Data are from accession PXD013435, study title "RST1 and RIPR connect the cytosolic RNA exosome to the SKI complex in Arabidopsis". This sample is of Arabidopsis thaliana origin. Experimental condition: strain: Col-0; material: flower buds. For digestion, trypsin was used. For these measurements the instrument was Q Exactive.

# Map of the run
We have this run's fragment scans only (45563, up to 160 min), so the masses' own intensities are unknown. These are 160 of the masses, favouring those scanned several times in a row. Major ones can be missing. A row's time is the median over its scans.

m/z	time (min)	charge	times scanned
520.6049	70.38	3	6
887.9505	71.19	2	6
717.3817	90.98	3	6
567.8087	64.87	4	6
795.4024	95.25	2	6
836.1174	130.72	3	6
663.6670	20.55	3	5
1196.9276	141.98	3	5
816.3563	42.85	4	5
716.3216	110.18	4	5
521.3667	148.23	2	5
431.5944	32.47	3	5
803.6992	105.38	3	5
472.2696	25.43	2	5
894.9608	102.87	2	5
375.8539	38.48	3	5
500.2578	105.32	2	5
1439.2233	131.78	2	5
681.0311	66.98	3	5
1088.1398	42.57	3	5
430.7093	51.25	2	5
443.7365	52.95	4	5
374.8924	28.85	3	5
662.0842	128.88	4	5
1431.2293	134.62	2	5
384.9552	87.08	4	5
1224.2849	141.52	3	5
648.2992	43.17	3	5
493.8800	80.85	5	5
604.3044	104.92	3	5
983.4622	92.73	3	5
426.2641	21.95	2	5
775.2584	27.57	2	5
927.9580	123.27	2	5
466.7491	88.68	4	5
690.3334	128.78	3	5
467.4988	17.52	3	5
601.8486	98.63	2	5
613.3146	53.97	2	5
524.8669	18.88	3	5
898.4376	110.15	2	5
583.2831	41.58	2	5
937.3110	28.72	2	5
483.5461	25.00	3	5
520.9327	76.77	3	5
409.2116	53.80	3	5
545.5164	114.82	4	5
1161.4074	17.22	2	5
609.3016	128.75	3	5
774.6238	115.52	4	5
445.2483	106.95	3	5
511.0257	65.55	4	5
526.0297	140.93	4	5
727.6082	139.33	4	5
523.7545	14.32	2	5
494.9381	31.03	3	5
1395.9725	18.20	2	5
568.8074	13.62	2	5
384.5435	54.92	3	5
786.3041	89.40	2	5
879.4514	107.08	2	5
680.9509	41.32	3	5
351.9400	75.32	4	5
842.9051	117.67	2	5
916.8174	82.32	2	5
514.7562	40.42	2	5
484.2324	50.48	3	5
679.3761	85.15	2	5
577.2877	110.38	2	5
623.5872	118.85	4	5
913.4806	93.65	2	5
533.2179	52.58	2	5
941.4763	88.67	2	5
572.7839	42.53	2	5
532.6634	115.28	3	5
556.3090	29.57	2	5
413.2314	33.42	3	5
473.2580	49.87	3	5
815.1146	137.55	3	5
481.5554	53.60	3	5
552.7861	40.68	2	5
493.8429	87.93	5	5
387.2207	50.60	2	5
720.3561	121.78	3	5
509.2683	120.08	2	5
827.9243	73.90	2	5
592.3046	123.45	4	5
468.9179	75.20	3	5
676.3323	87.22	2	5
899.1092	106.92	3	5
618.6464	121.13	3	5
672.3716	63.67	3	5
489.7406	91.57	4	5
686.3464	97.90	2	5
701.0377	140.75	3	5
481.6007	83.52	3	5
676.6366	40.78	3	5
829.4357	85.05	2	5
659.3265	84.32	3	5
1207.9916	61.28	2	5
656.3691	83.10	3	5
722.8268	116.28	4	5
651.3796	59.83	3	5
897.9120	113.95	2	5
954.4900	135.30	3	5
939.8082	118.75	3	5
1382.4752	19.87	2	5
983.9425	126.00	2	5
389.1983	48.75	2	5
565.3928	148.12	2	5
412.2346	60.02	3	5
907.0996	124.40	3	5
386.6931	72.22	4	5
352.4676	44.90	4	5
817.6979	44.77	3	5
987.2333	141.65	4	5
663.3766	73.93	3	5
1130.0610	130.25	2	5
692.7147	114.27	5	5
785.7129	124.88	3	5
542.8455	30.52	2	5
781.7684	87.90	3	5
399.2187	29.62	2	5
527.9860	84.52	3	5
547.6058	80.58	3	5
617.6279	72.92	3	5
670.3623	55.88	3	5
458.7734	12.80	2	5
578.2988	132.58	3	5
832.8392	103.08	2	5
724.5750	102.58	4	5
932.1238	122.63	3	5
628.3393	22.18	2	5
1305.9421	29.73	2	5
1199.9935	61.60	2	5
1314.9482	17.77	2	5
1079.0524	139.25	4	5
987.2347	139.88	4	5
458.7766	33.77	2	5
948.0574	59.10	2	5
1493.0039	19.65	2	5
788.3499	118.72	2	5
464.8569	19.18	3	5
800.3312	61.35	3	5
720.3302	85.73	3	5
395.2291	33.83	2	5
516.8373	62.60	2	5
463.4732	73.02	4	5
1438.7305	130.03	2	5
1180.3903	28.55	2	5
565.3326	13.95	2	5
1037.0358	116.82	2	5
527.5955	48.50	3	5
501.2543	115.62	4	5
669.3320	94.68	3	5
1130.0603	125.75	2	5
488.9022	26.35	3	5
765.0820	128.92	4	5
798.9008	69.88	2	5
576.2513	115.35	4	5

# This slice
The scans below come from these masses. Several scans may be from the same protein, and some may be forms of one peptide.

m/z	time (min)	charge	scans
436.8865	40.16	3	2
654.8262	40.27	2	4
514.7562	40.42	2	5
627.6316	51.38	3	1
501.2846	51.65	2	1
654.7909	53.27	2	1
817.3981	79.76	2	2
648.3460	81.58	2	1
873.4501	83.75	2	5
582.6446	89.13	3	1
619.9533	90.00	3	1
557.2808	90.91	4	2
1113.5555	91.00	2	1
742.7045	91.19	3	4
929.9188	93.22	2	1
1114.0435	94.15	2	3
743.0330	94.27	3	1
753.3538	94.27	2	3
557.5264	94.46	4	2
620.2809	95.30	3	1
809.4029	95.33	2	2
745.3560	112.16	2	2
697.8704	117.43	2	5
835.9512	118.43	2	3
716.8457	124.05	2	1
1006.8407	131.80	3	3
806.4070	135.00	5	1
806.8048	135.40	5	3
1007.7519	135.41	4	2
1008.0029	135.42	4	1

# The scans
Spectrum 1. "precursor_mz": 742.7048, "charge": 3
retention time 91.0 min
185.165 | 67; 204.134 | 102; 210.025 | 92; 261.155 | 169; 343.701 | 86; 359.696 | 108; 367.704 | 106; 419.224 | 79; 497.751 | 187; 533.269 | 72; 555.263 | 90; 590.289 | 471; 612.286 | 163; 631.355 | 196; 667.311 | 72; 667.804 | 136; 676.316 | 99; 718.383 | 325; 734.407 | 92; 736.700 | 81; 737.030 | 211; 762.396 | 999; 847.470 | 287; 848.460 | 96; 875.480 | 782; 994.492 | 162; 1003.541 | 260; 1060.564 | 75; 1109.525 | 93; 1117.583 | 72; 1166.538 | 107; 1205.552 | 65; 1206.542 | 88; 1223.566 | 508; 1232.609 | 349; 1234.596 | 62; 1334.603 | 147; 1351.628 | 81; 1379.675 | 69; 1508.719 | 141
Candidates:
#1 VIRDFMIQGGDFEKGNGTGGK	confident
From: Photosynthetic NDH subunit of lumenal location 5, chloroplastic (PNSL5, Q9ASS6)
Fragment ions: a2 (185.165) | y2 (204.134) | y3 (261.155) | y8^2 (359.696) | y5 (419.224) | y10^2 (497.751) | y6 (533.269) | y11^2 (555.263) | y7 (590.289) | y13^2 (612.286) | b5 (631.355) | y14-18^2 (667.311) | y14-17^2 (667.804) | y14^2 (676.316) | y8 (718.383) | a6 (734.407) | precursor-18^3 (736.700) | precursor-17^3 (737.030) | b6 (762.396) | b7 (875.480) | y10 (994.492) | b8 (1003.541) | b9 (1060.564) | y11 (1109.525) | b10 (1117.583) | y12 (1166.538) | y13-18 (1205.552) | y13-17 (1206.542) | y13 (1223.566) | b11 (1232.609) | y14-17 (1334.603) | y14 (1351.628) | b12 (1379.675) | b13 (1508.719)

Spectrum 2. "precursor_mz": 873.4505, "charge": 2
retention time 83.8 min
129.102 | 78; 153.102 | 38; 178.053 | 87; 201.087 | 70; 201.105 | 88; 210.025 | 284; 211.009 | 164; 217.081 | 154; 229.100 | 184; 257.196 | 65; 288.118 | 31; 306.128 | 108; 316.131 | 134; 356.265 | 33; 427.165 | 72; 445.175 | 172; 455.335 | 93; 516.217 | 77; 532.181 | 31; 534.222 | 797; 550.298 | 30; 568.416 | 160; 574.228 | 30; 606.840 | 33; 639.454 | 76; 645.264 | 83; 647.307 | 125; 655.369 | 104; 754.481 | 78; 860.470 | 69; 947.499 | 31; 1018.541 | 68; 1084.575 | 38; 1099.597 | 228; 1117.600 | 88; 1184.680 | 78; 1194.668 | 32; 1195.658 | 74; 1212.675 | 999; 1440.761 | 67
Candidates:
#1 KKVVIADC(cam)GQLPMSEA	confident
From: Photosynthetic NDH subunit of lumenal location 5, chloroplastic (PNSL5, Q9ASS6)
Fragment ions: y2-18 (201.087) | int PM-28 (201.105) | int SE (217.081) | int PM (229.100) | b2 (257.196) | y3-18 (288.118) | y3 (306.128) | int PMS (316.131) | b3 (356.265) | int PMSE (445.175) | b4 (455.335) | y5-18 (516.217) | y5 (534.222) | b10^2 (550.298) | b5 (568.416) | b11^2 (606.840) | b6 (639.454) | y6 (647.307) | b12^2 (655.369) | b7 (754.481) | b10 (1099.597) | a11 (1184.680) | b11-18 (1194.668) | b11-17 (1195.658) | b11 (1212.675) | b13 (1440.761)

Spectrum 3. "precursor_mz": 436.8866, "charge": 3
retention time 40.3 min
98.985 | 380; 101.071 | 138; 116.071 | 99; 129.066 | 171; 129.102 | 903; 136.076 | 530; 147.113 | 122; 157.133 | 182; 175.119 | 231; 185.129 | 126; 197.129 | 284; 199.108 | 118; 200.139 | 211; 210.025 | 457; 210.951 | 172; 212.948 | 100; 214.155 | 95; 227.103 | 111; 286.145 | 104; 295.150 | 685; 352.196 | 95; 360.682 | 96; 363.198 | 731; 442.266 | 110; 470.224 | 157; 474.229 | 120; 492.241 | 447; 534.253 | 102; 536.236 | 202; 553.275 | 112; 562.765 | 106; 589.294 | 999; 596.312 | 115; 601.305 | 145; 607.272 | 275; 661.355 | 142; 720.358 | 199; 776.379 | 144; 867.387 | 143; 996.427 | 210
Candidates:
#1 IAKEYDPESTR	confident
From: Dynamin-2A (DRP2A, Q9SE83) (or a close relative)
Fragment ions: Imm-Y (136.076) | a2 (157.133) | y1 (175.119) | b2 (185.129) | int PE-28 (199.108) | int AK (200.139) | int PE (227.103) | y5-18^2 (286.145) | y5^2 (295.150) | b6^2 (360.682) | y3 (363.198) | b4 (442.266) | y4-18 (474.229) | y4 (492.241) | int KEYD (536.236) | y9^2 (562.765) | y5 (589.294) | b6 (720.358) | y7 (867.387) | y8 (996.427)

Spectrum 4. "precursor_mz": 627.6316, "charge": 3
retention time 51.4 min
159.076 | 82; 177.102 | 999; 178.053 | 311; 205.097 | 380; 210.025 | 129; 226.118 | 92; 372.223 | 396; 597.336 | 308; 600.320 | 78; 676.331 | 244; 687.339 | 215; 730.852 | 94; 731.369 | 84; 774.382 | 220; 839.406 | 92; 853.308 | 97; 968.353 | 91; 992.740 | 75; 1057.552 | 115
Candidates:
#1 GFESSSSAASNMKPQPQK	probable
From: Phytochrome E (PHYE, P42498)
Fragment ions: int SA (159.076) | a2 (177.102) | b2 (205.097) | int PQ (226.118) | y3 (372.223) | y5 (597.336) | y11^2 (600.320) | y13^2 (687.339) | y14^2 (730.852) | y15^2 (774.382) | y9 (1057.552)

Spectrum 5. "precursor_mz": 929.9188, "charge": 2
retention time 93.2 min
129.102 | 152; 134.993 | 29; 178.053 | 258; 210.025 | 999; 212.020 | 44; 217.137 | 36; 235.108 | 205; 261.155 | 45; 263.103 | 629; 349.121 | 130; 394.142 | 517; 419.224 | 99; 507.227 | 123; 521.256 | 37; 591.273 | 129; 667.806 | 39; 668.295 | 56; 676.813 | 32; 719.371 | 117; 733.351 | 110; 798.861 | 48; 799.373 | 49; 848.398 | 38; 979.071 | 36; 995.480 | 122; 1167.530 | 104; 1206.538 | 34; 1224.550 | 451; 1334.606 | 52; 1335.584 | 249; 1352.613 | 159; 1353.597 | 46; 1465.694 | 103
Candidates:
#1 DFMIQGGDFEKGN(deam)GTGGK	probable
From: Photosynthetic NDH subunit of lumenal location 5, chloroplastic (PNSL5, Q9ASS6)
Fragment ions: y1-18 (129.102) | a2 (235.108) | y3 (261.155) | b2 (263.103) | b3 (394.142) | y5 (419.224) | b4 (507.227) | y7 (591.273) | y14-18^2 (667.806) | y14-17^2 (668.295) | y14^2 (676.813) | y8 (719.371) | y15^2 (733.351) | y16^2 (798.861) | y9 (848.398) | y10 (995.480) | y12 (1167.530) | y13-18 (1206.538) | y13 (1224.550) | y14-18 (1334.606) | y14-17 (1335.584) | y14 (1352.613) | y15 (1465.694)

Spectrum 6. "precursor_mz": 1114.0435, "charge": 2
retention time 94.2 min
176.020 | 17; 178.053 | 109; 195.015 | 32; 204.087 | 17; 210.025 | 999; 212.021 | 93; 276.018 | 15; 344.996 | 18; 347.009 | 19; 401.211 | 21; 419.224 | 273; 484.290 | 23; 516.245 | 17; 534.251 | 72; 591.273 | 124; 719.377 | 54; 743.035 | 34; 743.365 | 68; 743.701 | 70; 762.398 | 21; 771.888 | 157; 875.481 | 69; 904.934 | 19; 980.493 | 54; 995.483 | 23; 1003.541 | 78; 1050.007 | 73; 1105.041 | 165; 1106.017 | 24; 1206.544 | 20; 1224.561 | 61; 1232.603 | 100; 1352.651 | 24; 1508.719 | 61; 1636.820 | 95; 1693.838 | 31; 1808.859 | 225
Relative to scan 1, the neutral mass is about 0.98 Da heavier. The peaks in common include scan 1's b6, b7, b8, b11, b13 and y5. Moved by the same mass: that scan's y6 to 534.251, y7 to 591.273, y8 to 719.377, y10 to 995.483, y13 to 1224.561.
Candidates:
#1 VIRDFMIQGGDFEKGN(deam)GTGGK	probable
From: Photosynthetic NDH subunit of lumenal location 5, chloroplastic (PNSL5, Q9ASS6)
Fragment ions: y5-18 (401.211) | y5 (419.224) | b4 (484.290) | y6-18 (516.245) | y6 (534.251) | y7 (591.273) | y8 (719.377) | b6 (762.398) | b7 (875.481) | b16^2 (904.934) | y10 (995.483) | b8 (1003.541) | precursor-18^2 (1105.041) | y13-18 (1206.544) | y13 (1224.561) | b11 (1232.603) | b13 (1508.719) | b14 (1636.820) | b15 (1693.838) | b16 (1808.859)

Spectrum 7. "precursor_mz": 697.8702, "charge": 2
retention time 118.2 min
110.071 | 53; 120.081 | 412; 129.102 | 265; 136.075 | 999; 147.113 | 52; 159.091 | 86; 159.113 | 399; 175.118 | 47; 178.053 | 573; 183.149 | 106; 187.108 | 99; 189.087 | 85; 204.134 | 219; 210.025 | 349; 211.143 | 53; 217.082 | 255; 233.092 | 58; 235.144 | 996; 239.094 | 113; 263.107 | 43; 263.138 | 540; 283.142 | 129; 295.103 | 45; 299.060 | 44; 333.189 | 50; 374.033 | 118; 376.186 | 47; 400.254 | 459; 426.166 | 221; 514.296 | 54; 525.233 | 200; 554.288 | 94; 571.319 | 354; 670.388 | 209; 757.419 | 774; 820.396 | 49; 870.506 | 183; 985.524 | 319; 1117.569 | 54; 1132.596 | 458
Candidates:
#1 VYFDISVGNPVGK	confident
From: Photosynthetic NDH subunit of lumenal location 5, chloroplastic (PNSL5, Q9ASS6)
Fragment ions: Imm-F (120.081) | y1-18 (129.102) | Imm-Y (136.075) | y1 (147.113) | y2-17 (187.108) | y2 (204.134) | a2 (235.144) | b2 (263.138) | int FDI (376.186) | y4 (400.254) | int YFD (426.166) | y5 (514.296) | b4 (525.233) | y6-17 (554.288) | y6 (571.319) | y7 (670.388) | y8 (757.419) | y9 (870.506) | y10 (985.524) | y11 (1132.596)

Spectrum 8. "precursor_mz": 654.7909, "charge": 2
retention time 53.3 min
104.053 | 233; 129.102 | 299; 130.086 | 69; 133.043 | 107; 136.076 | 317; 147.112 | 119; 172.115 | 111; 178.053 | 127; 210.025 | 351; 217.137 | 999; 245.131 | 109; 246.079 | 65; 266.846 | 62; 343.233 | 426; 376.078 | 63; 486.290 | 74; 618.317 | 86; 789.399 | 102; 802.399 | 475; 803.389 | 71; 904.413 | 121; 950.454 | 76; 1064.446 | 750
Candidates:
#1 MIC(cam)DC(cam)NATPVK	confident
From: Phytochrome E (PHYE, P42498)
Fragment ions: Imm-M (104.053) | y1-18 (129.102) | y1-17 (130.086) | Imm-C(cam) (133.043) | y1 (147.112) | a2 (217.137) | b2 (245.131) | y3 (343.233) | y8 (904.413) | y9 (1064.446)

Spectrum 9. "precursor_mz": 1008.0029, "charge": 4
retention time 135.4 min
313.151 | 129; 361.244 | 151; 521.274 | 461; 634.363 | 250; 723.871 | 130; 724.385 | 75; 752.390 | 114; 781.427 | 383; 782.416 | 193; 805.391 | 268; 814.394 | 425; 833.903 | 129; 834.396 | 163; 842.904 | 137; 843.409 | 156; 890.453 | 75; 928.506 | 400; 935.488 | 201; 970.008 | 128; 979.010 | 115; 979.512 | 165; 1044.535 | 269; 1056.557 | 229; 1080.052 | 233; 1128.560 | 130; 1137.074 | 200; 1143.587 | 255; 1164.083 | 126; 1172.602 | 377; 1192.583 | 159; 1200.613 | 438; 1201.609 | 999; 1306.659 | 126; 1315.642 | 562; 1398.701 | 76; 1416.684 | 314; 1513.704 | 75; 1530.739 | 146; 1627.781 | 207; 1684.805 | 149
Candidates:
#1 TFKDENFKLSHVGPGVLSMANAGPNTN(deam)GSQFFIC(cam)TIK isolated at M+1	probable
From: Photosynthetic NDH subunit of lumenal location 5, chloroplastic (PNSL5, Q9ASS6)
Fragment ions: int PNT (313.151) | y3 (361.244) | y4 (521.274) | y5 (634.363) | b12^2 (723.871) | b13^2 (752.390) | y6 (781.427) | y14-18^2 (805.391) | y14^2 (814.394) | y15-18^2 (833.903) | y15-17^2 (834.396) | y15^2 (842.904) | y15^2 isotope (843.409) | y7 (928.506) | b17^2 (935.488) | b18-18^2 (970.008) | b18^2 (979.010) | b18^2 isotope (979.512) | b19^2 (1044.535) | y8 (1056.557) | b20^2 (1080.052) | b21-17^2 (1128.560) | b21^2 (1137.074) | y9 (1143.587) | b22-17^2 (1164.083) | b22^2 (1172.602) | b10-18 (1192.583) | y10 (1200.613) | y10 isotope (1201.609) | b25^2 (1306.659) | y11 (1315.642) | y12 (1416.684) | y13-17 (1513.704) | y13 (1530.739) | y14 (1627.781) | y15 (1684.805)

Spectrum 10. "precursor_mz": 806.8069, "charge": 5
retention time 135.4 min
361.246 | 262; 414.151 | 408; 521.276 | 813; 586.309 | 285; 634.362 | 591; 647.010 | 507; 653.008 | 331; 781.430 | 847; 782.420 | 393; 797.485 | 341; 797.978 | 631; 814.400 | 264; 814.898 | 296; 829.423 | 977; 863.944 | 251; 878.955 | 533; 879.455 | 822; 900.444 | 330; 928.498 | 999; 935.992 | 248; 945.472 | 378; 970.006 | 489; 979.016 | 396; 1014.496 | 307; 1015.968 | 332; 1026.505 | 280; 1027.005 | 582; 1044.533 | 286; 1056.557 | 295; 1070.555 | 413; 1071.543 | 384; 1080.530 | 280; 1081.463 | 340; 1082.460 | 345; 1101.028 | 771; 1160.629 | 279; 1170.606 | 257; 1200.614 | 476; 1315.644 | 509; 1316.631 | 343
Candidates:
#1 TFKDENFKLSHVGPGVLSMANAGPNTN(deam)GSQFFIC(cam)TIK isolated at M+2	likely
#2 TFKDENFKLSHVGPGVLSMANAGPNTNGSQFFIC(cam)TIK isolated at M+3	unlikely
The extra dalton could be deamidation or an isotope peak.
From: Photosynthetic NDH subunit of lumenal location 5, chloroplastic (PNSL5, Q9ASS6)
Fragment ions for the leading candidate: y3 (361.246) | y4 (521.276) | b16^3 (586.309) | y5 (634.362) | b18^3 (653.008) | y6 (781.430) | y14^2 (814.400) | y14^2 isotope (814.898) | b15^2 (829.423) | b16^2 (878.955) | b16^2 isotope (879.455) | y7 (928.498) | b18-18^2 (970.006) | b18^2 (979.016) | b19^2 (1044.533) | y8 (1056.557) | b20-17^2 (1071.543) | y10 (1200.614) | y11 (1315.644)

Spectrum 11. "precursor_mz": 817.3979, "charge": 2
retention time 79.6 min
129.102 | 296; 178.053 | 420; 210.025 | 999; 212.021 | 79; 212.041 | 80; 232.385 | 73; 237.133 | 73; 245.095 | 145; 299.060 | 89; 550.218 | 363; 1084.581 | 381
Candidates:
#1 KVVIADC(cam)GQLPM(ox)SEA	possible
From: Photosynthetic NDH subunit of lumenal location 5, chloroplastic (PNSL5, Q9ASS6), if the peptide is right
Fragment ions: y5 (550.218) | b10 (1084.581)

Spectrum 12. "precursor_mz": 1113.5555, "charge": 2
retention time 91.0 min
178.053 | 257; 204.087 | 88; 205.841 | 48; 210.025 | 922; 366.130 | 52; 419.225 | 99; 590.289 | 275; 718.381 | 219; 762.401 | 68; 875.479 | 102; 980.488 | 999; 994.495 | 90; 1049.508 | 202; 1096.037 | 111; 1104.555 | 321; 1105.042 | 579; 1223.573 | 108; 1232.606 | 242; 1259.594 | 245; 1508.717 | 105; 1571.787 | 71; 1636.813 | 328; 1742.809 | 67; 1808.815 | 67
Same neutral mass as scan 1, at another charge and at about the same time. The peaks in common include that scan's b7, b11, b13, y5, y7, y8, y10 and y13.
Candidates:
#1 VIRDFMIQGGDFEKGNGTGGK	probable
From: Photosynthetic NDH subunit of lumenal location 5, chloroplastic (PNSL5, Q9ASS6)
Fragment ions: y5 (419.225) | y7 (590.289) | y8 (718.381) | b6 (762.401) | b7 (875.479) | y10 (994.495) | precursor-18^2 (1104.555) | precursor-17^2 (1105.042) | y13 (1223.573) | b11 (1232.606) | b13 (1508.717) | b14 (1636.813) | y17 (1742.809)

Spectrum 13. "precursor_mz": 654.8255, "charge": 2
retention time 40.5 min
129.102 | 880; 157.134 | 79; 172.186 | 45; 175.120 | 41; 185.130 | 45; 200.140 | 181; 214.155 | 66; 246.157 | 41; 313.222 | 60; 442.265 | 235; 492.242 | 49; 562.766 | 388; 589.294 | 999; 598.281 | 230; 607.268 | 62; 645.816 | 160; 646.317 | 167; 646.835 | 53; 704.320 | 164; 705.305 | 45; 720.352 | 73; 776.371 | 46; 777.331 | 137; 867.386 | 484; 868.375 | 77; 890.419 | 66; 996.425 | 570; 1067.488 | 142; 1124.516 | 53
Same neutral mass as scan 3, at another charge and at about the same time. Shared peaks include scan 3's b4, b6, y1, y4, y5, y7, y8 and y9^2.
Candidates:
#1 IAKEYDPESTR	confident
From: Dynamin-2A (DRP2A, Q9SE83) (or a close relative)
Fragment ions: a2 (157.134) | y1 (175.120) | b2 (185.130) | int AK (200.140) | b3 (313.222) | b4 (442.265) | y4 (492.242) | y9^2 (562.766) | y5 (589.294) | y10^2 (598.281) | precursor-18^2 (645.816) | precursor-17^2 (646.317) | y6 (704.320) | b6 (720.352) | y7 (867.386) | y8 (996.425) | y9 (1124.516)

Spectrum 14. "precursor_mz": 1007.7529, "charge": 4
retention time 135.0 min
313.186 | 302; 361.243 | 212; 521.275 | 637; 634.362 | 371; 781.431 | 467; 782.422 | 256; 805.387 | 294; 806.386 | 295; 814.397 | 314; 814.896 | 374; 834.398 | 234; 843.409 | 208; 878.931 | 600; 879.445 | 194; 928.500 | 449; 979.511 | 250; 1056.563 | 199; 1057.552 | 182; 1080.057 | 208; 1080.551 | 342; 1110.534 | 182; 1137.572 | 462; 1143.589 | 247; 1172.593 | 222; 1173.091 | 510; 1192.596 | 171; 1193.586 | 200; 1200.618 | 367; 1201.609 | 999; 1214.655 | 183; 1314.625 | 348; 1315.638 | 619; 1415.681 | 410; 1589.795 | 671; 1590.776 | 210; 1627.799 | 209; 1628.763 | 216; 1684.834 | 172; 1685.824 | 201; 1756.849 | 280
Candidates:
#1 TFKDENFKLSHVGPGVLSMANAGPNTN(deam)GSQFFIC(cam)TIK	possible
#2 TFKDEN(deam)FKLSHVGPGVLSMANAGPNTNGSQFFIC(cam)TIK	unlikely
From: Photosynthetic NDH subunit of lumenal location 5, chloroplastic (PNSL5, Q9ASS6)
Fragment ions for the leading candidate: y3 (361.243) | y4 (521.275) | y5 (634.362) | y6 (781.431) | y14-18^2 (805.387) | y14^2 (814.397) | y14^2 isotope (814.896) | y15-17^2 (834.398) | y7 (928.500) | y8 (1056.563) | b20^2 (1080.057) | b20^2 isotope (1080.551) | y9 (1143.589) | b22^2 (1172.593) | b22^2 isotope (1173.091) | b10-18 (1192.596) | b10-17 (1193.586) | y10 (1200.618) | y11 (1315.638) | y14 (1627.799)

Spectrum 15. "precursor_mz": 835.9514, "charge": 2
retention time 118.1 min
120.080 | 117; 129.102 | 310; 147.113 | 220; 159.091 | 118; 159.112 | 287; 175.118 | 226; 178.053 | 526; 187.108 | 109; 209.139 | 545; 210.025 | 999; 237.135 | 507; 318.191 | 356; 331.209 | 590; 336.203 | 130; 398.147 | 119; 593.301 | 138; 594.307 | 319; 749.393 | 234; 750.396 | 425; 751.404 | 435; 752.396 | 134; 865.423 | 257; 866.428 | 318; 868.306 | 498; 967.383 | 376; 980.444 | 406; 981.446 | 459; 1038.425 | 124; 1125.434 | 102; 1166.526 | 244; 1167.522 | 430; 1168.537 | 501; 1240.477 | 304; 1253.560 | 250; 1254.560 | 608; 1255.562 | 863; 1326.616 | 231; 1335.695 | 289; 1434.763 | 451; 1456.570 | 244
Candidates:
#1 HVVFGQVIEGMEVVK	possible
From: Photosynthetic NDH subunit of lumenal location 5, chloroplastic (PNSL5, Q9ASS6), if the peptide is right
Fragment ions: Imm-F (120.080) | y1-18 (129.102) | y1 (147.113) | a2 (209.139) | b2 (237.135) | b3-18 (318.191) | b3 (336.203) | b7-17 (750.396) | y12 (1335.695) | y13 (1434.763)

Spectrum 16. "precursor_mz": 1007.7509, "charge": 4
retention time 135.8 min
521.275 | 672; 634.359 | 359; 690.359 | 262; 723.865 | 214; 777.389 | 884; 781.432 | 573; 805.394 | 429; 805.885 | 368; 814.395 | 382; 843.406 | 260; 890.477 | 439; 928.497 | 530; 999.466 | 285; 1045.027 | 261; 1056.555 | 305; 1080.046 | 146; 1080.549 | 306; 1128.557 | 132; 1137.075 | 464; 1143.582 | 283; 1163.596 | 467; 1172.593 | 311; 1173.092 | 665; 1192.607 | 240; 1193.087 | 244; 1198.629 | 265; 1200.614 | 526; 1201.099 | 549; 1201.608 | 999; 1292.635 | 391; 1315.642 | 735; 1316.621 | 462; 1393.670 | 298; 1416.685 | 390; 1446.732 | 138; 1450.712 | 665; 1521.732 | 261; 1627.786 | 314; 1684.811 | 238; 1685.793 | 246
Candidates:
#1 TFKDENFKLSHVGPGVLSMANAGPNTN(deam)GSQFFIC(cam)TIK	probable
From: Photosynthetic NDH subunit of lumenal location 5, chloroplastic (PNSL5, Q9ASS6)
Fragment ions: y4 (521.275) | y5 (634.359) | b12^2 (723.865) | y6 (781.432) | y14-18^2 (805.394) | y14-17^2 (805.885) | y14^2 (814.395) | y7 (928.497) | y8 (1056.555) | b20^2 (1080.046) | b20^2 isotope (1080.549) | b21-17^2 (1128.557) | b21^2 (1137.075) | y9 (1143.582) | b22-18^2 (1163.596) | b22^2 (1172.593) | b22^2 isotope (1173.092) | b10-18 (1192.607) | y10 (1200.614) | b23^2 (1201.099) | b23^2 isotope (1201.608) | y11 (1315.642) | y12 (1416.685) | b12 (1446.732) | y14 (1627.786) | y15 (1684.811)

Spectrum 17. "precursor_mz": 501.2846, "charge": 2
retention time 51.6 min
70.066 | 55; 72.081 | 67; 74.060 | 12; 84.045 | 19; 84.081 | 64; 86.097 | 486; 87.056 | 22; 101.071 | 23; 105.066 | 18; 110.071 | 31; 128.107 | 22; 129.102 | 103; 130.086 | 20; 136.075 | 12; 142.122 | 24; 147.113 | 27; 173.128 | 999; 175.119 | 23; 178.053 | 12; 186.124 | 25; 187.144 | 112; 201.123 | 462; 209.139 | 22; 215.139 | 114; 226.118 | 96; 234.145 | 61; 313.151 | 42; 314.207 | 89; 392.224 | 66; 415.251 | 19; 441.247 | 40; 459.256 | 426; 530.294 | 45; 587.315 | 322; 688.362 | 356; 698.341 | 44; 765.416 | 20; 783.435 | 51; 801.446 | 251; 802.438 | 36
Candidates:
#1 SILTGAPQSK	confident
From: Dynamin-2A (DRP2A, Q9SE83) (or a close relative)
Fragment ions: Imm-P (70.066) | Imm-T (74.060) | Imm-Q-17 (84.045) | Imm-K-17 (84.081) | Imm-L/I (86.097) | Imm-Q (101.071) | y1-18 (129.102) | y1-17 (130.086) | y1 (147.113) | a2 (173.128) | int LT-28 (187.144) | b2 (201.123) | int LT (215.139) | int PQ (226.118) | y2 (234.145) | int PQS (313.151) | b3 (314.207) | y8-18^2 (392.224) | b4 (415.251) | y4-18 (441.247) | y4 (459.256) | y5 (530.294) | y6 (587.315) | y7 (688.362) | y8-18 (783.435) | y8 (801.446)

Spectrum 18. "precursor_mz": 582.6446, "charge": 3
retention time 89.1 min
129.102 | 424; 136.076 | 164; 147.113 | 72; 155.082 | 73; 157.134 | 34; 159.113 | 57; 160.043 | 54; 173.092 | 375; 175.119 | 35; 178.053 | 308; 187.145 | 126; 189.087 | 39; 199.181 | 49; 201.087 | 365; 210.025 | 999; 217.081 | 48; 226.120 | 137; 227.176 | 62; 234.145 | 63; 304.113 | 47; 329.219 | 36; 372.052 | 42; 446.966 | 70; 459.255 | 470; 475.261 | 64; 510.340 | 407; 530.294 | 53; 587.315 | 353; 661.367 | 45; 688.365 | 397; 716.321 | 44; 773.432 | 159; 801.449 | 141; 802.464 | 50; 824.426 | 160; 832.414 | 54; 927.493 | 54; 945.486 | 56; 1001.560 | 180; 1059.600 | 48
Against scan 17, this peptide measures about 744.36 Da heavier. Shared peaks include scan 17's y1, y2, y4, y5, y6, y7 and y8. Shifted by that mass: scan 17's b2 to 945.486 (b9 here).
Candidates:
#1 AESESLKSILTGAPQSK	probable
From: Dynamin-2A (DRP2A, Q9SE83) (or a close relative)
Fragment ions: y1-18 (129.102) | y1 (147.113) | a2 (173.092) | int ES-28 (189.087) | int IL-28 (199.181) | b2 (201.087) | int ES (217.081) | int PQ (226.120) | int IL (227.176) | y2 (234.145) | int SES (304.113) | int SLK (329.219) | y4 (459.255) | y5 (530.294) | y6 (587.315) | y7 (688.365) | y15^2 (773.432) | y8 (801.449) | b8 (832.414) | b9-18 (927.493) | b9 (945.486) | y10 (1001.560)

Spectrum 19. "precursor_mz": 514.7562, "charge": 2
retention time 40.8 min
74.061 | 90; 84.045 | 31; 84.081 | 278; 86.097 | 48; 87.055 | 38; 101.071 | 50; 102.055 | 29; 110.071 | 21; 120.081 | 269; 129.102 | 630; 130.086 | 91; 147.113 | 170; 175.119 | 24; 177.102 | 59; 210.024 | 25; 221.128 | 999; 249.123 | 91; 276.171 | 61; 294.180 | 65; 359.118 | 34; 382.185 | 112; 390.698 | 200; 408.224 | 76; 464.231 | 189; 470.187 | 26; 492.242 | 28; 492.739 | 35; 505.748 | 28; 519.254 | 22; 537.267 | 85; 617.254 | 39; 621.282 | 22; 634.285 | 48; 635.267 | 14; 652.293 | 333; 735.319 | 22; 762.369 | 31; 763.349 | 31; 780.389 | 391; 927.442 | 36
Candidates:
#1 TFKDENFK	confident
From: Photosynthetic NDH subunit of lumenal location 5, chloroplastic (PNSL5, Q9ASS6)
Fragment ions: a1 (74.061) | Imm-E-18 (84.045) | Imm-K-17 (84.081) | Imm-N (87.055) | Imm-E (102.055) | Imm-F (120.081) | y1-18 (129.102) | y1-17 (130.086) | y1 (147.113) | a2 (221.128) | b2 (249.123) | y2-18 (276.171) | y2 (294.180) | int DEN (359.118) | y6-17^2 (382.185) | y6^2 (390.698) | y3 (408.224) | y7^2 (464.231) | b4 (492.242) | precursor-18^2 (505.748) | y4-18 (519.254) | y4 (537.267) | b5 (621.282) | y5-18 (634.285) | y5-17 (635.267) | y5 (652.293) | y6 (780.389)

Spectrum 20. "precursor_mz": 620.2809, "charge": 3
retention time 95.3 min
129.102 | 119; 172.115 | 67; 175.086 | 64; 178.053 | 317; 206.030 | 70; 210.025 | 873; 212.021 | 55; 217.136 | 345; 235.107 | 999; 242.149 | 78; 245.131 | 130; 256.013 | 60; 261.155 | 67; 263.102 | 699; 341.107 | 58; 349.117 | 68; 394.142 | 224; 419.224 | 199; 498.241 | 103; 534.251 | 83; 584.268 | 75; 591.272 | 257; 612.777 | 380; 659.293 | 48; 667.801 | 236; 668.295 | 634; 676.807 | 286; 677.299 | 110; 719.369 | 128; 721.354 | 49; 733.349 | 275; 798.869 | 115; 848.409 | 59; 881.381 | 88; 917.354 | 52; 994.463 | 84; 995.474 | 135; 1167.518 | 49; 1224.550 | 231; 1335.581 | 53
Same neutral mass as scan 5, in a different charge state, but 2 min later. The peaks in common include that scan's y8, y9, y10, y12, y13, y14^2, y15^2 and y16^2.
Candidates:
#1 DFMIQGGDFEKGN(deam)GTGGK	confident
From: Photosynthetic NDH subunit of lumenal location 5, chloroplastic (PNSL5, Q9ASS6)
Fragment ions: y1-18 (129.102) | int MI-28 (217.136) | a2 (235.107) | int IQ (242.149) | int MI (245.131) | y3 (261.155) | b2 (263.102) | b3 (394.142) | y5 (419.224) | y10^2 (498.241) | y6 (534.251) | y12^2 (584.268) | y7 (591.272) | y13^2 (612.777) | y14-18^2 (667.801) | y14-17^2 (668.295) | y14^2 (676.807) | y8 (719.369) | y15^2 (733.349) | y16^2 (798.869) | y9 (848.409) | y10 (995.474) | y12 (1167.518) | y13 (1224.550) | y14-17 (1335.581)

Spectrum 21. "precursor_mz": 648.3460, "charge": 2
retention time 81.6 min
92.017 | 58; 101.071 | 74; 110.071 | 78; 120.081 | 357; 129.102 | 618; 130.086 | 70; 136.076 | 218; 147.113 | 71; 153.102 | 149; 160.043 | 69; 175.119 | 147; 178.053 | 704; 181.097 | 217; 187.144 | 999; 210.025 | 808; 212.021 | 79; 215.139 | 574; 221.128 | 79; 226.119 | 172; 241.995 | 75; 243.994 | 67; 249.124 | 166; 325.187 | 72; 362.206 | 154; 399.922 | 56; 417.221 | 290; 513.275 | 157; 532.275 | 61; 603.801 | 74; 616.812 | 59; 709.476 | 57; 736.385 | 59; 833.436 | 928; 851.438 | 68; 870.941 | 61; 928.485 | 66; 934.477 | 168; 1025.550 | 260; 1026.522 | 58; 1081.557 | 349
Candidates:
#1 TLFTPSSGASLSK	probable
From: Phytochrome E (PHYE, P42498)
Fragment ions: Imm-F (120.081) | y1-18 (129.102) | y1-17 (130.086) | y1 (147.113) | a2 (187.144) | b2 (215.139) | int FT-28 (221.128) | int FT (249.124) | b3 (362.206) | y9^2 (417.221) | y11-18^2 (532.275) | y8 (736.385) | y9 (833.436) | y10 (934.477) | y11 (1081.557)

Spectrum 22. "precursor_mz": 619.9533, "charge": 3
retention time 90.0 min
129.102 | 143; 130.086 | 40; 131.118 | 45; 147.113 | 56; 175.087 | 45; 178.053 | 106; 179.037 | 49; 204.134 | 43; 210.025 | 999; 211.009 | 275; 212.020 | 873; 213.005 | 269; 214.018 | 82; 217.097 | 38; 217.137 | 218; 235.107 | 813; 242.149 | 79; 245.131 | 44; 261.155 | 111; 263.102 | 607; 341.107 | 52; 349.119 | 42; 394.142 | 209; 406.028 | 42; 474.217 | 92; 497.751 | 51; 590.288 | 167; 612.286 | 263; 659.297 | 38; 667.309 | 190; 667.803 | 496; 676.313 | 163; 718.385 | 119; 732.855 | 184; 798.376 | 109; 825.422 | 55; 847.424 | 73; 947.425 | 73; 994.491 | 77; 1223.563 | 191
Compared with scan 20, the neutral mass is about 0.98 Da lighter. Recurring here: scan 20's b2, b3 and y3. Moved by the same mass, divided by the ion's charge: scan 20's y7 to 590.288, y8 to 718.385, y9 to 847.424, y10 to 994.491, y10^2 to 497.751.
Candidates:
#1 DFMIQGGDFEKGNGTGGK	confident
From: Photosynthetic NDH subunit of lumenal location 5, chloroplastic (PNSL5, Q9ASS6)
Fragment ions: y1-18 (129.102) | y1-17 (130.086) | y1 (147.113) | y2 (204.134) | int MI-28 (217.137) | a2 (235.107) | int IQ (242.149) | int MI (245.131) | y3 (261.155) | b2 (263.102) | b3 (394.142) | y10^2 (497.751) | y7 (590.288) | y13^2 (612.286) | y14-18^2 (667.309) | y14-17^2 (667.803) | y14^2 (676.313) | y8 (718.385) | y15^2 (732.855) | y16^2 (798.376) | y9 (847.424) | y10 (994.491) | y13 (1223.563)

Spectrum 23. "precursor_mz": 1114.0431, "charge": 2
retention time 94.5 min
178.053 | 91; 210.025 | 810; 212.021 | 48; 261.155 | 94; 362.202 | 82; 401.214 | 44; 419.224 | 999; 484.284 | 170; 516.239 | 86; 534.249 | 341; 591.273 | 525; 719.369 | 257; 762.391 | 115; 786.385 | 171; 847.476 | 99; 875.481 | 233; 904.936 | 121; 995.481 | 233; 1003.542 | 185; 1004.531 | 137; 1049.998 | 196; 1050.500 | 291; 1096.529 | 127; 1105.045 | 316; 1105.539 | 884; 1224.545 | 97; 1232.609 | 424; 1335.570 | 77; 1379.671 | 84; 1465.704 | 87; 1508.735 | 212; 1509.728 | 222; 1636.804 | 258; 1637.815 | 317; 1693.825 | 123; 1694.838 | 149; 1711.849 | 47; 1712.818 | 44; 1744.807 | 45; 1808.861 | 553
The same precursor as scan 6 and at about the same time. Shared peaks include that scan's b16, b16^2, y5, y6, y7, y8, y10 and y13.
Candidates:
#1 VIRDFMIQGGDFEKGN(deam)GTGGK	confident
From: Photosynthetic NDH subunit of lumenal location 5, chloroplastic (PNSL5, Q9ASS6)
Fragment ions: y3 (261.155) | y4 (362.202) | y5-18 (401.214) | y5 (419.224) | b4 (484.284) | y6-18 (516.239) | y6 (534.249) | y7 (591.273) | y8 (719.369) | b6 (762.391) | b7 (875.481) | b16^2 (904.936) | y10 (995.481) | b8 (1003.542) | precursor-18^2 (1105.045) | precursor-17^2 (1105.539) | y13 (1224.545) | b11 (1232.609) | y14-17 (1335.570) | b12 (1379.671) | y15 (1465.704) | b13 (1508.735) | b13 isotope (1509.728) | b14 (1636.804) | b14 isotope (1637.815) | b15 (1693.825) | b15 isotope (1694.838) | b16 (1808.861)

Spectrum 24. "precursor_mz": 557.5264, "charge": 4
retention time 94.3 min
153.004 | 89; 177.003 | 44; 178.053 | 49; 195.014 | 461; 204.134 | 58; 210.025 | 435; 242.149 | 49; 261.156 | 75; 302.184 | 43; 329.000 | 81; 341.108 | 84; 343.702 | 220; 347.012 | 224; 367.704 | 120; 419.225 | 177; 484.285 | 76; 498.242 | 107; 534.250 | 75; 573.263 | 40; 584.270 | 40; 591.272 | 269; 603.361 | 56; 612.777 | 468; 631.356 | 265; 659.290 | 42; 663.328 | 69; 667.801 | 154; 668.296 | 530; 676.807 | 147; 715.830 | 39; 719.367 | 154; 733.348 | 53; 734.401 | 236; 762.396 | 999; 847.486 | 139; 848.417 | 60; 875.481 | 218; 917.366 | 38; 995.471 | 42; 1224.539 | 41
Same neutral mass as scan 6, in a different charge state and at about the same time. The peaks in common include that scan's b6, b7, y5, y6, y7, y8, y10 and y13.
Candidates:
#1 VIRDFMIQGGDFEKGN(deam)GTGGK	confident
From: Photosynthetic NDH subunit of lumenal location 5, chloroplastic (PNSL5, Q9ASS6)
Fragment ions: y2 (204.134) | int IQ (242.149) | y3 (261.156) | y5 (419.225) | b4 (484.285) | y10^2 (498.242) | y6 (534.250) | y7-18 (573.263) | y12^2 (584.270) | y7 (591.272) | a5 (603.361) | y13^2 (612.777) | b5 (631.356) | y14-18^2 (667.801) | y14-17^2 (668.296) | y14^2 (676.807) | y8 (719.367) | y15^2 (733.348) | a6 (734.401) | b6 (762.396) | a7 (847.486) | y9 (848.417) | b7 (875.481) | y10 (995.471) | y13 (1224.539)

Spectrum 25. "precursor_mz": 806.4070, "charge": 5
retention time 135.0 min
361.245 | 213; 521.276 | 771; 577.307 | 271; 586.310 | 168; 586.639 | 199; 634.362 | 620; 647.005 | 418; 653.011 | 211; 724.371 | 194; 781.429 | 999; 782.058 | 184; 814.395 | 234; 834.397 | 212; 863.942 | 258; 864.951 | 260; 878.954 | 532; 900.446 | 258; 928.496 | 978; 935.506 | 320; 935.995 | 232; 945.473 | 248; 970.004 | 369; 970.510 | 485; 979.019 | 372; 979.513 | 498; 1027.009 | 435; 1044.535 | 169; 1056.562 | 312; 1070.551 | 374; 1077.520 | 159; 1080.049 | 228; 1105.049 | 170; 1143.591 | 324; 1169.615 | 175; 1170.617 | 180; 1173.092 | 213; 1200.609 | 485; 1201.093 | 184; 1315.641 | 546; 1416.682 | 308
Same neutral mass as scan 16, in a different charge state. Recurring here: that scan's y6, y7, y8, y9, y10, y11, y12 and y14^2.
Candidates:
#1 TFKDENFKLSHVGPGVLSMANAGPNTN(deam)GSQFFIC(cam)TIK	probable
From: Photosynthetic NDH subunit of lumenal location 5, chloroplastic (PNSL5, Q9ASS6)
Fragment ions: y3 (361.245) | y4 (521.276) | b16^3 (586.310) | b16^3 isotope (586.639) | y5 (634.362) | b18^3 (653.011) | y6 (781.429) | b22^3 (782.058) | y14^2 (814.395) | y15-17^2 (834.397) | b16^2 (878.954) | y7 (928.496) | b17^2 (935.506) | b18-18^2 (970.004) | b18-17^2 (970.510) | b18^2 (979.019) | b18^2 isotope (979.513) | b19^2 (1044.535) | y8 (1056.562) | b20^2 (1080.049) | y9 (1143.591) | y10 (1200.609) | b23^2 (1201.093) | y11 (1315.641) | y12 (1416.682)

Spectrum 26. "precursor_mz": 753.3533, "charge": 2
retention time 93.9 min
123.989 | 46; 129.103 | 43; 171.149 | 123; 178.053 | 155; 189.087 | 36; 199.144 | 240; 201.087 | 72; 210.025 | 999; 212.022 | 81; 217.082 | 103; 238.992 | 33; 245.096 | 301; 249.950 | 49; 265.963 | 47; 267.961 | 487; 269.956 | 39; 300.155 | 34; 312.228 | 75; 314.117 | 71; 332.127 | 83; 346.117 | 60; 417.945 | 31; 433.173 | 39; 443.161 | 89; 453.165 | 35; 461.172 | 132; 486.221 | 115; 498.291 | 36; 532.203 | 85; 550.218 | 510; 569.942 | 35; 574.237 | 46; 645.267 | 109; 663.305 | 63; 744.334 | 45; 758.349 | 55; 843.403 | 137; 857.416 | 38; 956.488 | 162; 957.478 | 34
Candidates:
#1 VVIADC(cam)GQLPM(ox)SEA	probable
From: Photosynthetic NDH subunit of lumenal location 5, chloroplastic (PNSL5, Q9ASS6)
Fragment ions: a2 (171.149) | b2 (199.144) | y2-18 (201.087) | int IAD (300.155) | b3 (312.228) | int PM(ox)S-18 (314.117) | int PM(ox)S (332.127) | int C(cam)GQ (346.117) | y4 (453.165) | int PM(ox)SE (461.172) | y5-64 (486.221) | b5 (498.291) | y5-18 (532.203) | y5 (550.218) | y6 (663.305) | b8 (843.403) | b9 (956.488)

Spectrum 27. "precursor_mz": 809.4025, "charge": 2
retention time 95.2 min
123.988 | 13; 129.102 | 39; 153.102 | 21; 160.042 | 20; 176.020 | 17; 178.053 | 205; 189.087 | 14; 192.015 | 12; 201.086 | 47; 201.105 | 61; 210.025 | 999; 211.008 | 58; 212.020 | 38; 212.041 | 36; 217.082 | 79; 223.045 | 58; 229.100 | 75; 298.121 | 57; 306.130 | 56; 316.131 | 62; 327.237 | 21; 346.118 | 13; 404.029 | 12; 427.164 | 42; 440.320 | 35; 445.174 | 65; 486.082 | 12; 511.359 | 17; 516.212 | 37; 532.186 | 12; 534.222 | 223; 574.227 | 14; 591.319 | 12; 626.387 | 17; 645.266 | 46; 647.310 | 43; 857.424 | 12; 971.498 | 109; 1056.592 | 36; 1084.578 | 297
Against scan 2, the neutral mass is about 128.10 Da lighter. The peaks in common include that scan's y3, y5 and y6. Shifted by that mass: that scan's b4 to 327.237 (b3 here), b5 to 440.320 (b4 here), b6 to 511.359 (b5 here), b7 to 626.387 (b6 here), b10 to 971.498 (b9 here).
Candidates:
#1 KVVIADC(cam)GQLPMSEA	confident
From: Photosynthetic NDH subunit of lumenal location 5, chloroplastic (PNSL5, Q9ASS6)
Fragment ions: y2-18 (201.086) | int PMS-18 (298.121) | y3 (306.130) | int PMS (316.131) | b3 (327.237) | int C(cam)GQ (346.118) | b4 (440.320) | int PMSE (445.174) | b5 (511.359) | y5-18 (516.212) | y5 (534.222) | b11^2 (591.319) | b6 (626.387) | y6 (647.310) | b9 (971.498) | a10 (1056.592) | b10 (1084.578)

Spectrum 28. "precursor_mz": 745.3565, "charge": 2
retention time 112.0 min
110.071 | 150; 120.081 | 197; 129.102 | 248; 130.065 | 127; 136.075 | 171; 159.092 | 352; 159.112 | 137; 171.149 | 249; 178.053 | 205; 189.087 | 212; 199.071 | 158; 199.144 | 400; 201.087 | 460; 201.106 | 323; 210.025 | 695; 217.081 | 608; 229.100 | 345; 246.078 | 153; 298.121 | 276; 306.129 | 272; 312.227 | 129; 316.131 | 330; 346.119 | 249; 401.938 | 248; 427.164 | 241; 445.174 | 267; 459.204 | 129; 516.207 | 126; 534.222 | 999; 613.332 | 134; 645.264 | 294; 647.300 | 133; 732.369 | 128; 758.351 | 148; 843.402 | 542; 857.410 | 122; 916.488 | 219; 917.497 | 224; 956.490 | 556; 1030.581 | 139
Compared with scan 26, the neutral mass is about 15.99 Da lighter. The peaks in common include that scan's b2, b3, b8 and b9. Shifted by that mass: that scan's y5 to 534.222, y6 to 647.300.
Candidates:
#1 VVIADC(cam)GQLPMSEA	probable
From: Photosynthetic NDH subunit of lumenal location 5, chloroplastic (PNSL5, Q9ASS6)
Fragment ions: a2 (171.149) | b2 (199.144) | y2-18 (201.087) | int PMS-18 (298.121) | y3 (306.129) | b3 (312.227) | int PMS (316.131) | int C(cam)GQ (346.119) | int PMSE (445.174) | int C(cam)GQL (459.204) | y5-18 (516.207) | y5 (534.222) | y6 (647.300) | b8 (843.402) | b9 (956.490)

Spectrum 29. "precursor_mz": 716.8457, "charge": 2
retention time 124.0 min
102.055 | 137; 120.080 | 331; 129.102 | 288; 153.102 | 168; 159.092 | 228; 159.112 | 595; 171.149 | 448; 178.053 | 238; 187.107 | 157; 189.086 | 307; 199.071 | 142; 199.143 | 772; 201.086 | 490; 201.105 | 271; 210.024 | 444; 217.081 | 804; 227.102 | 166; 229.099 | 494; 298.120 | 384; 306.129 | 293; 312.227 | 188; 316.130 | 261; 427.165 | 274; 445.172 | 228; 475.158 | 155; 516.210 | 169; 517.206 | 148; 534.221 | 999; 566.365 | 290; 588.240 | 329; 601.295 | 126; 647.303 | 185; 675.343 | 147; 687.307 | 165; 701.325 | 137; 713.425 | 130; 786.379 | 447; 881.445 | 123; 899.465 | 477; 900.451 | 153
Against scan 28, the neutral mass is about 57.02 Da lighter. Shared peaks include scan 28's b2, b3, y3, y5 and y6. Moved by the same mass: scan 28's b8 to 786.379, b9 to 899.465.
Candidates:
#1 VVIADCGQLPMSEA	probable
From: Photosynthetic NDH subunit of lumenal location 5, chloroplastic (PNSL5, Q9ASS6)
Fragment ions: Imm-E (102.055) | a2 (171.149) | b2 (199.143) | y2-18 (201.086) | int PMS-18 (298.120) | y3 (306.129) | b3 (312.227) | int PMS (316.130) | int PMSE (445.172) | y5-18 (516.210) | y5 (534.221) | b6 (601.295) | y6 (647.303) | b8 (786.379) | b9-18 (881.445) | b9 (899.465)

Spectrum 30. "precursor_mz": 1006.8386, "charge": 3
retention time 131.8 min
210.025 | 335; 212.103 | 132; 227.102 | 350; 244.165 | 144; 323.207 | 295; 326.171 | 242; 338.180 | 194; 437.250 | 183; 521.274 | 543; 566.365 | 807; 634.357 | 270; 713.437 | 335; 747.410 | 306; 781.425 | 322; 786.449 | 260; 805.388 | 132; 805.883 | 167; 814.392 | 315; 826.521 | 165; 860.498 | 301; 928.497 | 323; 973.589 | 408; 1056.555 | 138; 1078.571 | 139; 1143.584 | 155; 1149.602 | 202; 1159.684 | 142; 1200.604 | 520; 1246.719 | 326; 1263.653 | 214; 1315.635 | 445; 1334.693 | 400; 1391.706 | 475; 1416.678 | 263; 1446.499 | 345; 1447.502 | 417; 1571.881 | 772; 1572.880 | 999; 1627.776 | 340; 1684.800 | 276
Compared with scan 16, this peptide measures about 1009.48 Da lighter. Shared peaks include scan 16's y8, y9, y10, y11, y12, y14, y14^2 and y15. Shifted by that mass: scan 16's b12 to 437.250 (b4 here).
Candidates:
#1 LSHVGPGVLSMANAGPNTN(deam)GSQFFIC(cam)TIK	confident
From: Photosynthetic NDH subunit of lumenal location 5, chloroplastic (PNSL5, Q9ASS6)
Fragment ions: int PN (212.103) | b3 (338.180) | b4 (437.250) | y4 (521.274) | y5 (634.357) | b8 (747.410) | y6 (781.425) | y14-18^2 (805.388) | y14-17^2 (805.883) | y14^2 (814.392) | b9 (860.498) | y7 (928.497) | y8 (1056.555) | b11 (1078.571) | y9 (1143.584) | b12 (1149.602) | y10 (1200.604) | b13 (1263.653) | y11 (1315.635) | b14 (1334.693) | b15 (1391.706) | y12 (1416.678) | y14 (1627.776) | y15 (1684.800)

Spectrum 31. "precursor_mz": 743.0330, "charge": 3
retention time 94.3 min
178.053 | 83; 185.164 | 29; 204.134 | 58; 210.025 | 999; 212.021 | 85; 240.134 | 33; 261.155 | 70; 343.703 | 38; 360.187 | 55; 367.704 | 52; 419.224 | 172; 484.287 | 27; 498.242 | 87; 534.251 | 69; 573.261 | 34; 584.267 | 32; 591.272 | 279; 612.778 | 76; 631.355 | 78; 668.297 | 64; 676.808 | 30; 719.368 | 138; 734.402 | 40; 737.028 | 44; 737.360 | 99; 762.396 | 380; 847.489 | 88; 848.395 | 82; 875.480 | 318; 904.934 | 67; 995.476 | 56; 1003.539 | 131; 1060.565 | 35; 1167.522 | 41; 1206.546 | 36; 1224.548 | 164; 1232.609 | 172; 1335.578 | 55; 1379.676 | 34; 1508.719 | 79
The same neutral mass as scan 24, at another charge and at about the same time. The peaks in common include scan 24's y7, y8, y10, y10^2, y12^2, y13, y13^2 and y14^2.
Candidates:
#1 VIRDFMIQGGDFEKGN(deam)GTGGK	confident
From: Photosynthetic NDH subunit of lumenal location 5, chloroplastic (PNSL5, Q9ASS6)
Fragment ions: a2 (185.164) | y2 (204.134) | y3 (261.155) | y8^2 (360.187) | y5 (419.224) | b4 (484.287) | y10^2 (498.242) | y6 (534.251) | y7-18 (573.261) | y12^2 (584.267) | y7 (591.272) | y13^2 (612.778) | b5 (631.355) | y14-17^2 (668.297) | y14^2 (676.808) | y8 (719.368) | a6 (734.402) | precursor-18^3 (737.028) | precursor-17^3 (737.360) | b6 (762.396) | a7 (847.489) | b7 (875.480) | b16^2 (904.934) | y10 (995.476) | b8 (1003.539) | b9 (1060.565) | y12 (1167.522) | y13-18 (1206.546) | y13 (1224.548) | b11 (1232.609) | y14-17 (1335.578) | b12 (1379.676) | b13 (1508.719)

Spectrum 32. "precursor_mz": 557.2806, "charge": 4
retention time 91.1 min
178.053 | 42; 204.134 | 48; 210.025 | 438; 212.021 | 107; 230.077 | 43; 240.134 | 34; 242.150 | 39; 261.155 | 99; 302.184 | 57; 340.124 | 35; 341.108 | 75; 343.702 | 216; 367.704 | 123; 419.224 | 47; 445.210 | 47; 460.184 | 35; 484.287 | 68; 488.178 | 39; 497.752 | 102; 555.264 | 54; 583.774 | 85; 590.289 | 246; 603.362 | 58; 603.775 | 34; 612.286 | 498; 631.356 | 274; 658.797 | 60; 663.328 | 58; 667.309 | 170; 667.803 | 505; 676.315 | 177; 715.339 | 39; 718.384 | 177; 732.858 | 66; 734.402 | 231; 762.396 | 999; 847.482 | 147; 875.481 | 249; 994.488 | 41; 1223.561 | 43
Same neutral mass as scan 1, in a different charge state and at about the same time. Shared peaks include that scan's y7, y8, y10, y10^2, y11^2, y13, y13^2 and y14^2.
Candidates:
#1 VIRDFMIQGGDFEKGNGTGGK	confident
From: Photosynthetic NDH subunit of lumenal location 5, chloroplastic (PNSL5, Q9ASS6)
Fragment ions: y2 (204.134) | int GGD (230.077) | y8^3 (240.134) | int IQ (242.150) | y3 (261.155) | y5 (419.224) | b4 (484.287) | y10^2 (497.752) | y11^2 (555.264) | y12^2 (583.774) | y7 (590.289) | a5 (603.362) | y13-17^2 (603.775) | y13^2 (612.286) | b5 (631.356) | y14-18^2 (667.309) | y14-17^2 (667.803) | y14^2 (676.315) | y8 (718.384) | y15^2 (732.858) | a6 (734.402) | b6 (762.396) | a7 (847.482) | b7 (875.481) | y10 (994.488) | y13 (1223.561)

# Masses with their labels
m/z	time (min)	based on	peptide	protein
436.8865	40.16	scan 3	IAKEYDPESTR	DRP2A (or a close relative)
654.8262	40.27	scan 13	IAKEYDPESTR	DRP2A (or a close relative)
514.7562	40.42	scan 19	TFKDENFK	PNSL5
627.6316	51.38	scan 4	GFESSSSAASNMKPQPQK	PHYE
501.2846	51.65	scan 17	SILTGAPQSK	DRP2A (or a close relative)
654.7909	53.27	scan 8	MIC(cam)DC(cam)NATPVK	PHYE
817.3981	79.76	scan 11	KVVIADC(cam)GQLPM(ox)SEA (uncertain)	PNSL5, if the peptide is right
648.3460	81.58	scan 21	TLFTPSSGASLSK	PHYE
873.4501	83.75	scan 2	KKVVIADC(cam)GQLPMSEA	PNSL5
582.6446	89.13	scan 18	AESESLKSILTGAPQSK	DRP2A (or a close relative)
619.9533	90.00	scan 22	DFMIQGGDFEKGNGTGGK	PNSL5
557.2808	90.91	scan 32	VIRDFMIQGGDFEKGNGTGGK	PNSL5
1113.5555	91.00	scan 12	VIRDFMIQGGDFEKGNGTGGK	PNSL5
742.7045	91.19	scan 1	VIRDFMIQGGDFEKGNGTGGK	PNSL5
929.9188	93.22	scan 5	DFMIQGGDFEKGN(deam)GTGGK	PNSL5
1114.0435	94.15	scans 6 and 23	VIRDFMIQGGDFEKGN(deam)GTGGK	PNSL5
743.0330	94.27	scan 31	VIRDFMIQGGDFEKGN(deam)GTGGK	PNSL5
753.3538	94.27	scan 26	VVIADC(cam)GQLPM(ox)SEA	PNSL5
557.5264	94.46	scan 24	VIRDFMIQGGDFEKGN(deam)GTGGK	PNSL5
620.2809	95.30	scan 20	DFMIQGGDFEKGN(deam)GTGGK	PNSL5
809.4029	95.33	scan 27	KVVIADC(cam)GQLPMSEA	PNSL5
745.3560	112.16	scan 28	VVIADC(cam)GQLPMSEA	PNSL5
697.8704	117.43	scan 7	VYFDISVGNPVGK	PNSL5
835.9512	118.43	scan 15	HVVFGQVIEGMEVVK (uncertain)	PNSL5, if the peptide is right
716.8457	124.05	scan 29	VVIADCGQLPMSEA	PNSL5
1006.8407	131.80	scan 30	LSHVGPGVLSMANAGPNTN(deam)GSQFFIC(cam)TIK	PNSL5
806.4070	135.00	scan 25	TFKDENFKLSHVGPGVLSMANAGPNTN(deam)GSQFFIC(cam)TIK	PNSL5
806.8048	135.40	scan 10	TFKDENFKLSHVGPGVLSMANAGPNTN(deam)GSQFFIC(cam)TIK isolated at M+2 (uncertain)	PNSL5
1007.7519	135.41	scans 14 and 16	TFKDENFKLSHVGPGVLSMANAGPNTN(deam)GSQFFIC(cam)TIK	PNSL5
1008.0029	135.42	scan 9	TFKDENFKLSHVGPGVLSMANAGPNTN(deam)GSQFFIC(cam)TIK isolated at M+1	PNSL5

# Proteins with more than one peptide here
- Scans 1, 2, 5, 6, 7, 9, 10, 12, 14, 16, 19, 20, 22, 23, 24, 25, 26, 27, 28, 29, 30, 31 and 32: 9 peptides of Photosynthetic NDH subunit of lumenal location 5, chloroplastic (PNSL5, Q9ASS6). These scans cover residues 92-104, 145-165, 171-207 and 244-259 of its 259 residues. Scans 11 and 15 may belong here too.
- Scans 3, 13, 17 and 18: 3 peptides of Dynamin-2A (DRP2A, Q9SE83). These scans cover residues 188-198 and 264-280 of its 914 residues. Each could also come from a close relative.
- Scans 4, 8 and 21: 3 peptides of Phytochrome E (PHYE, P42498). These scans cover residues 2-19, 130-142 and 288-298 of its 1112 residues.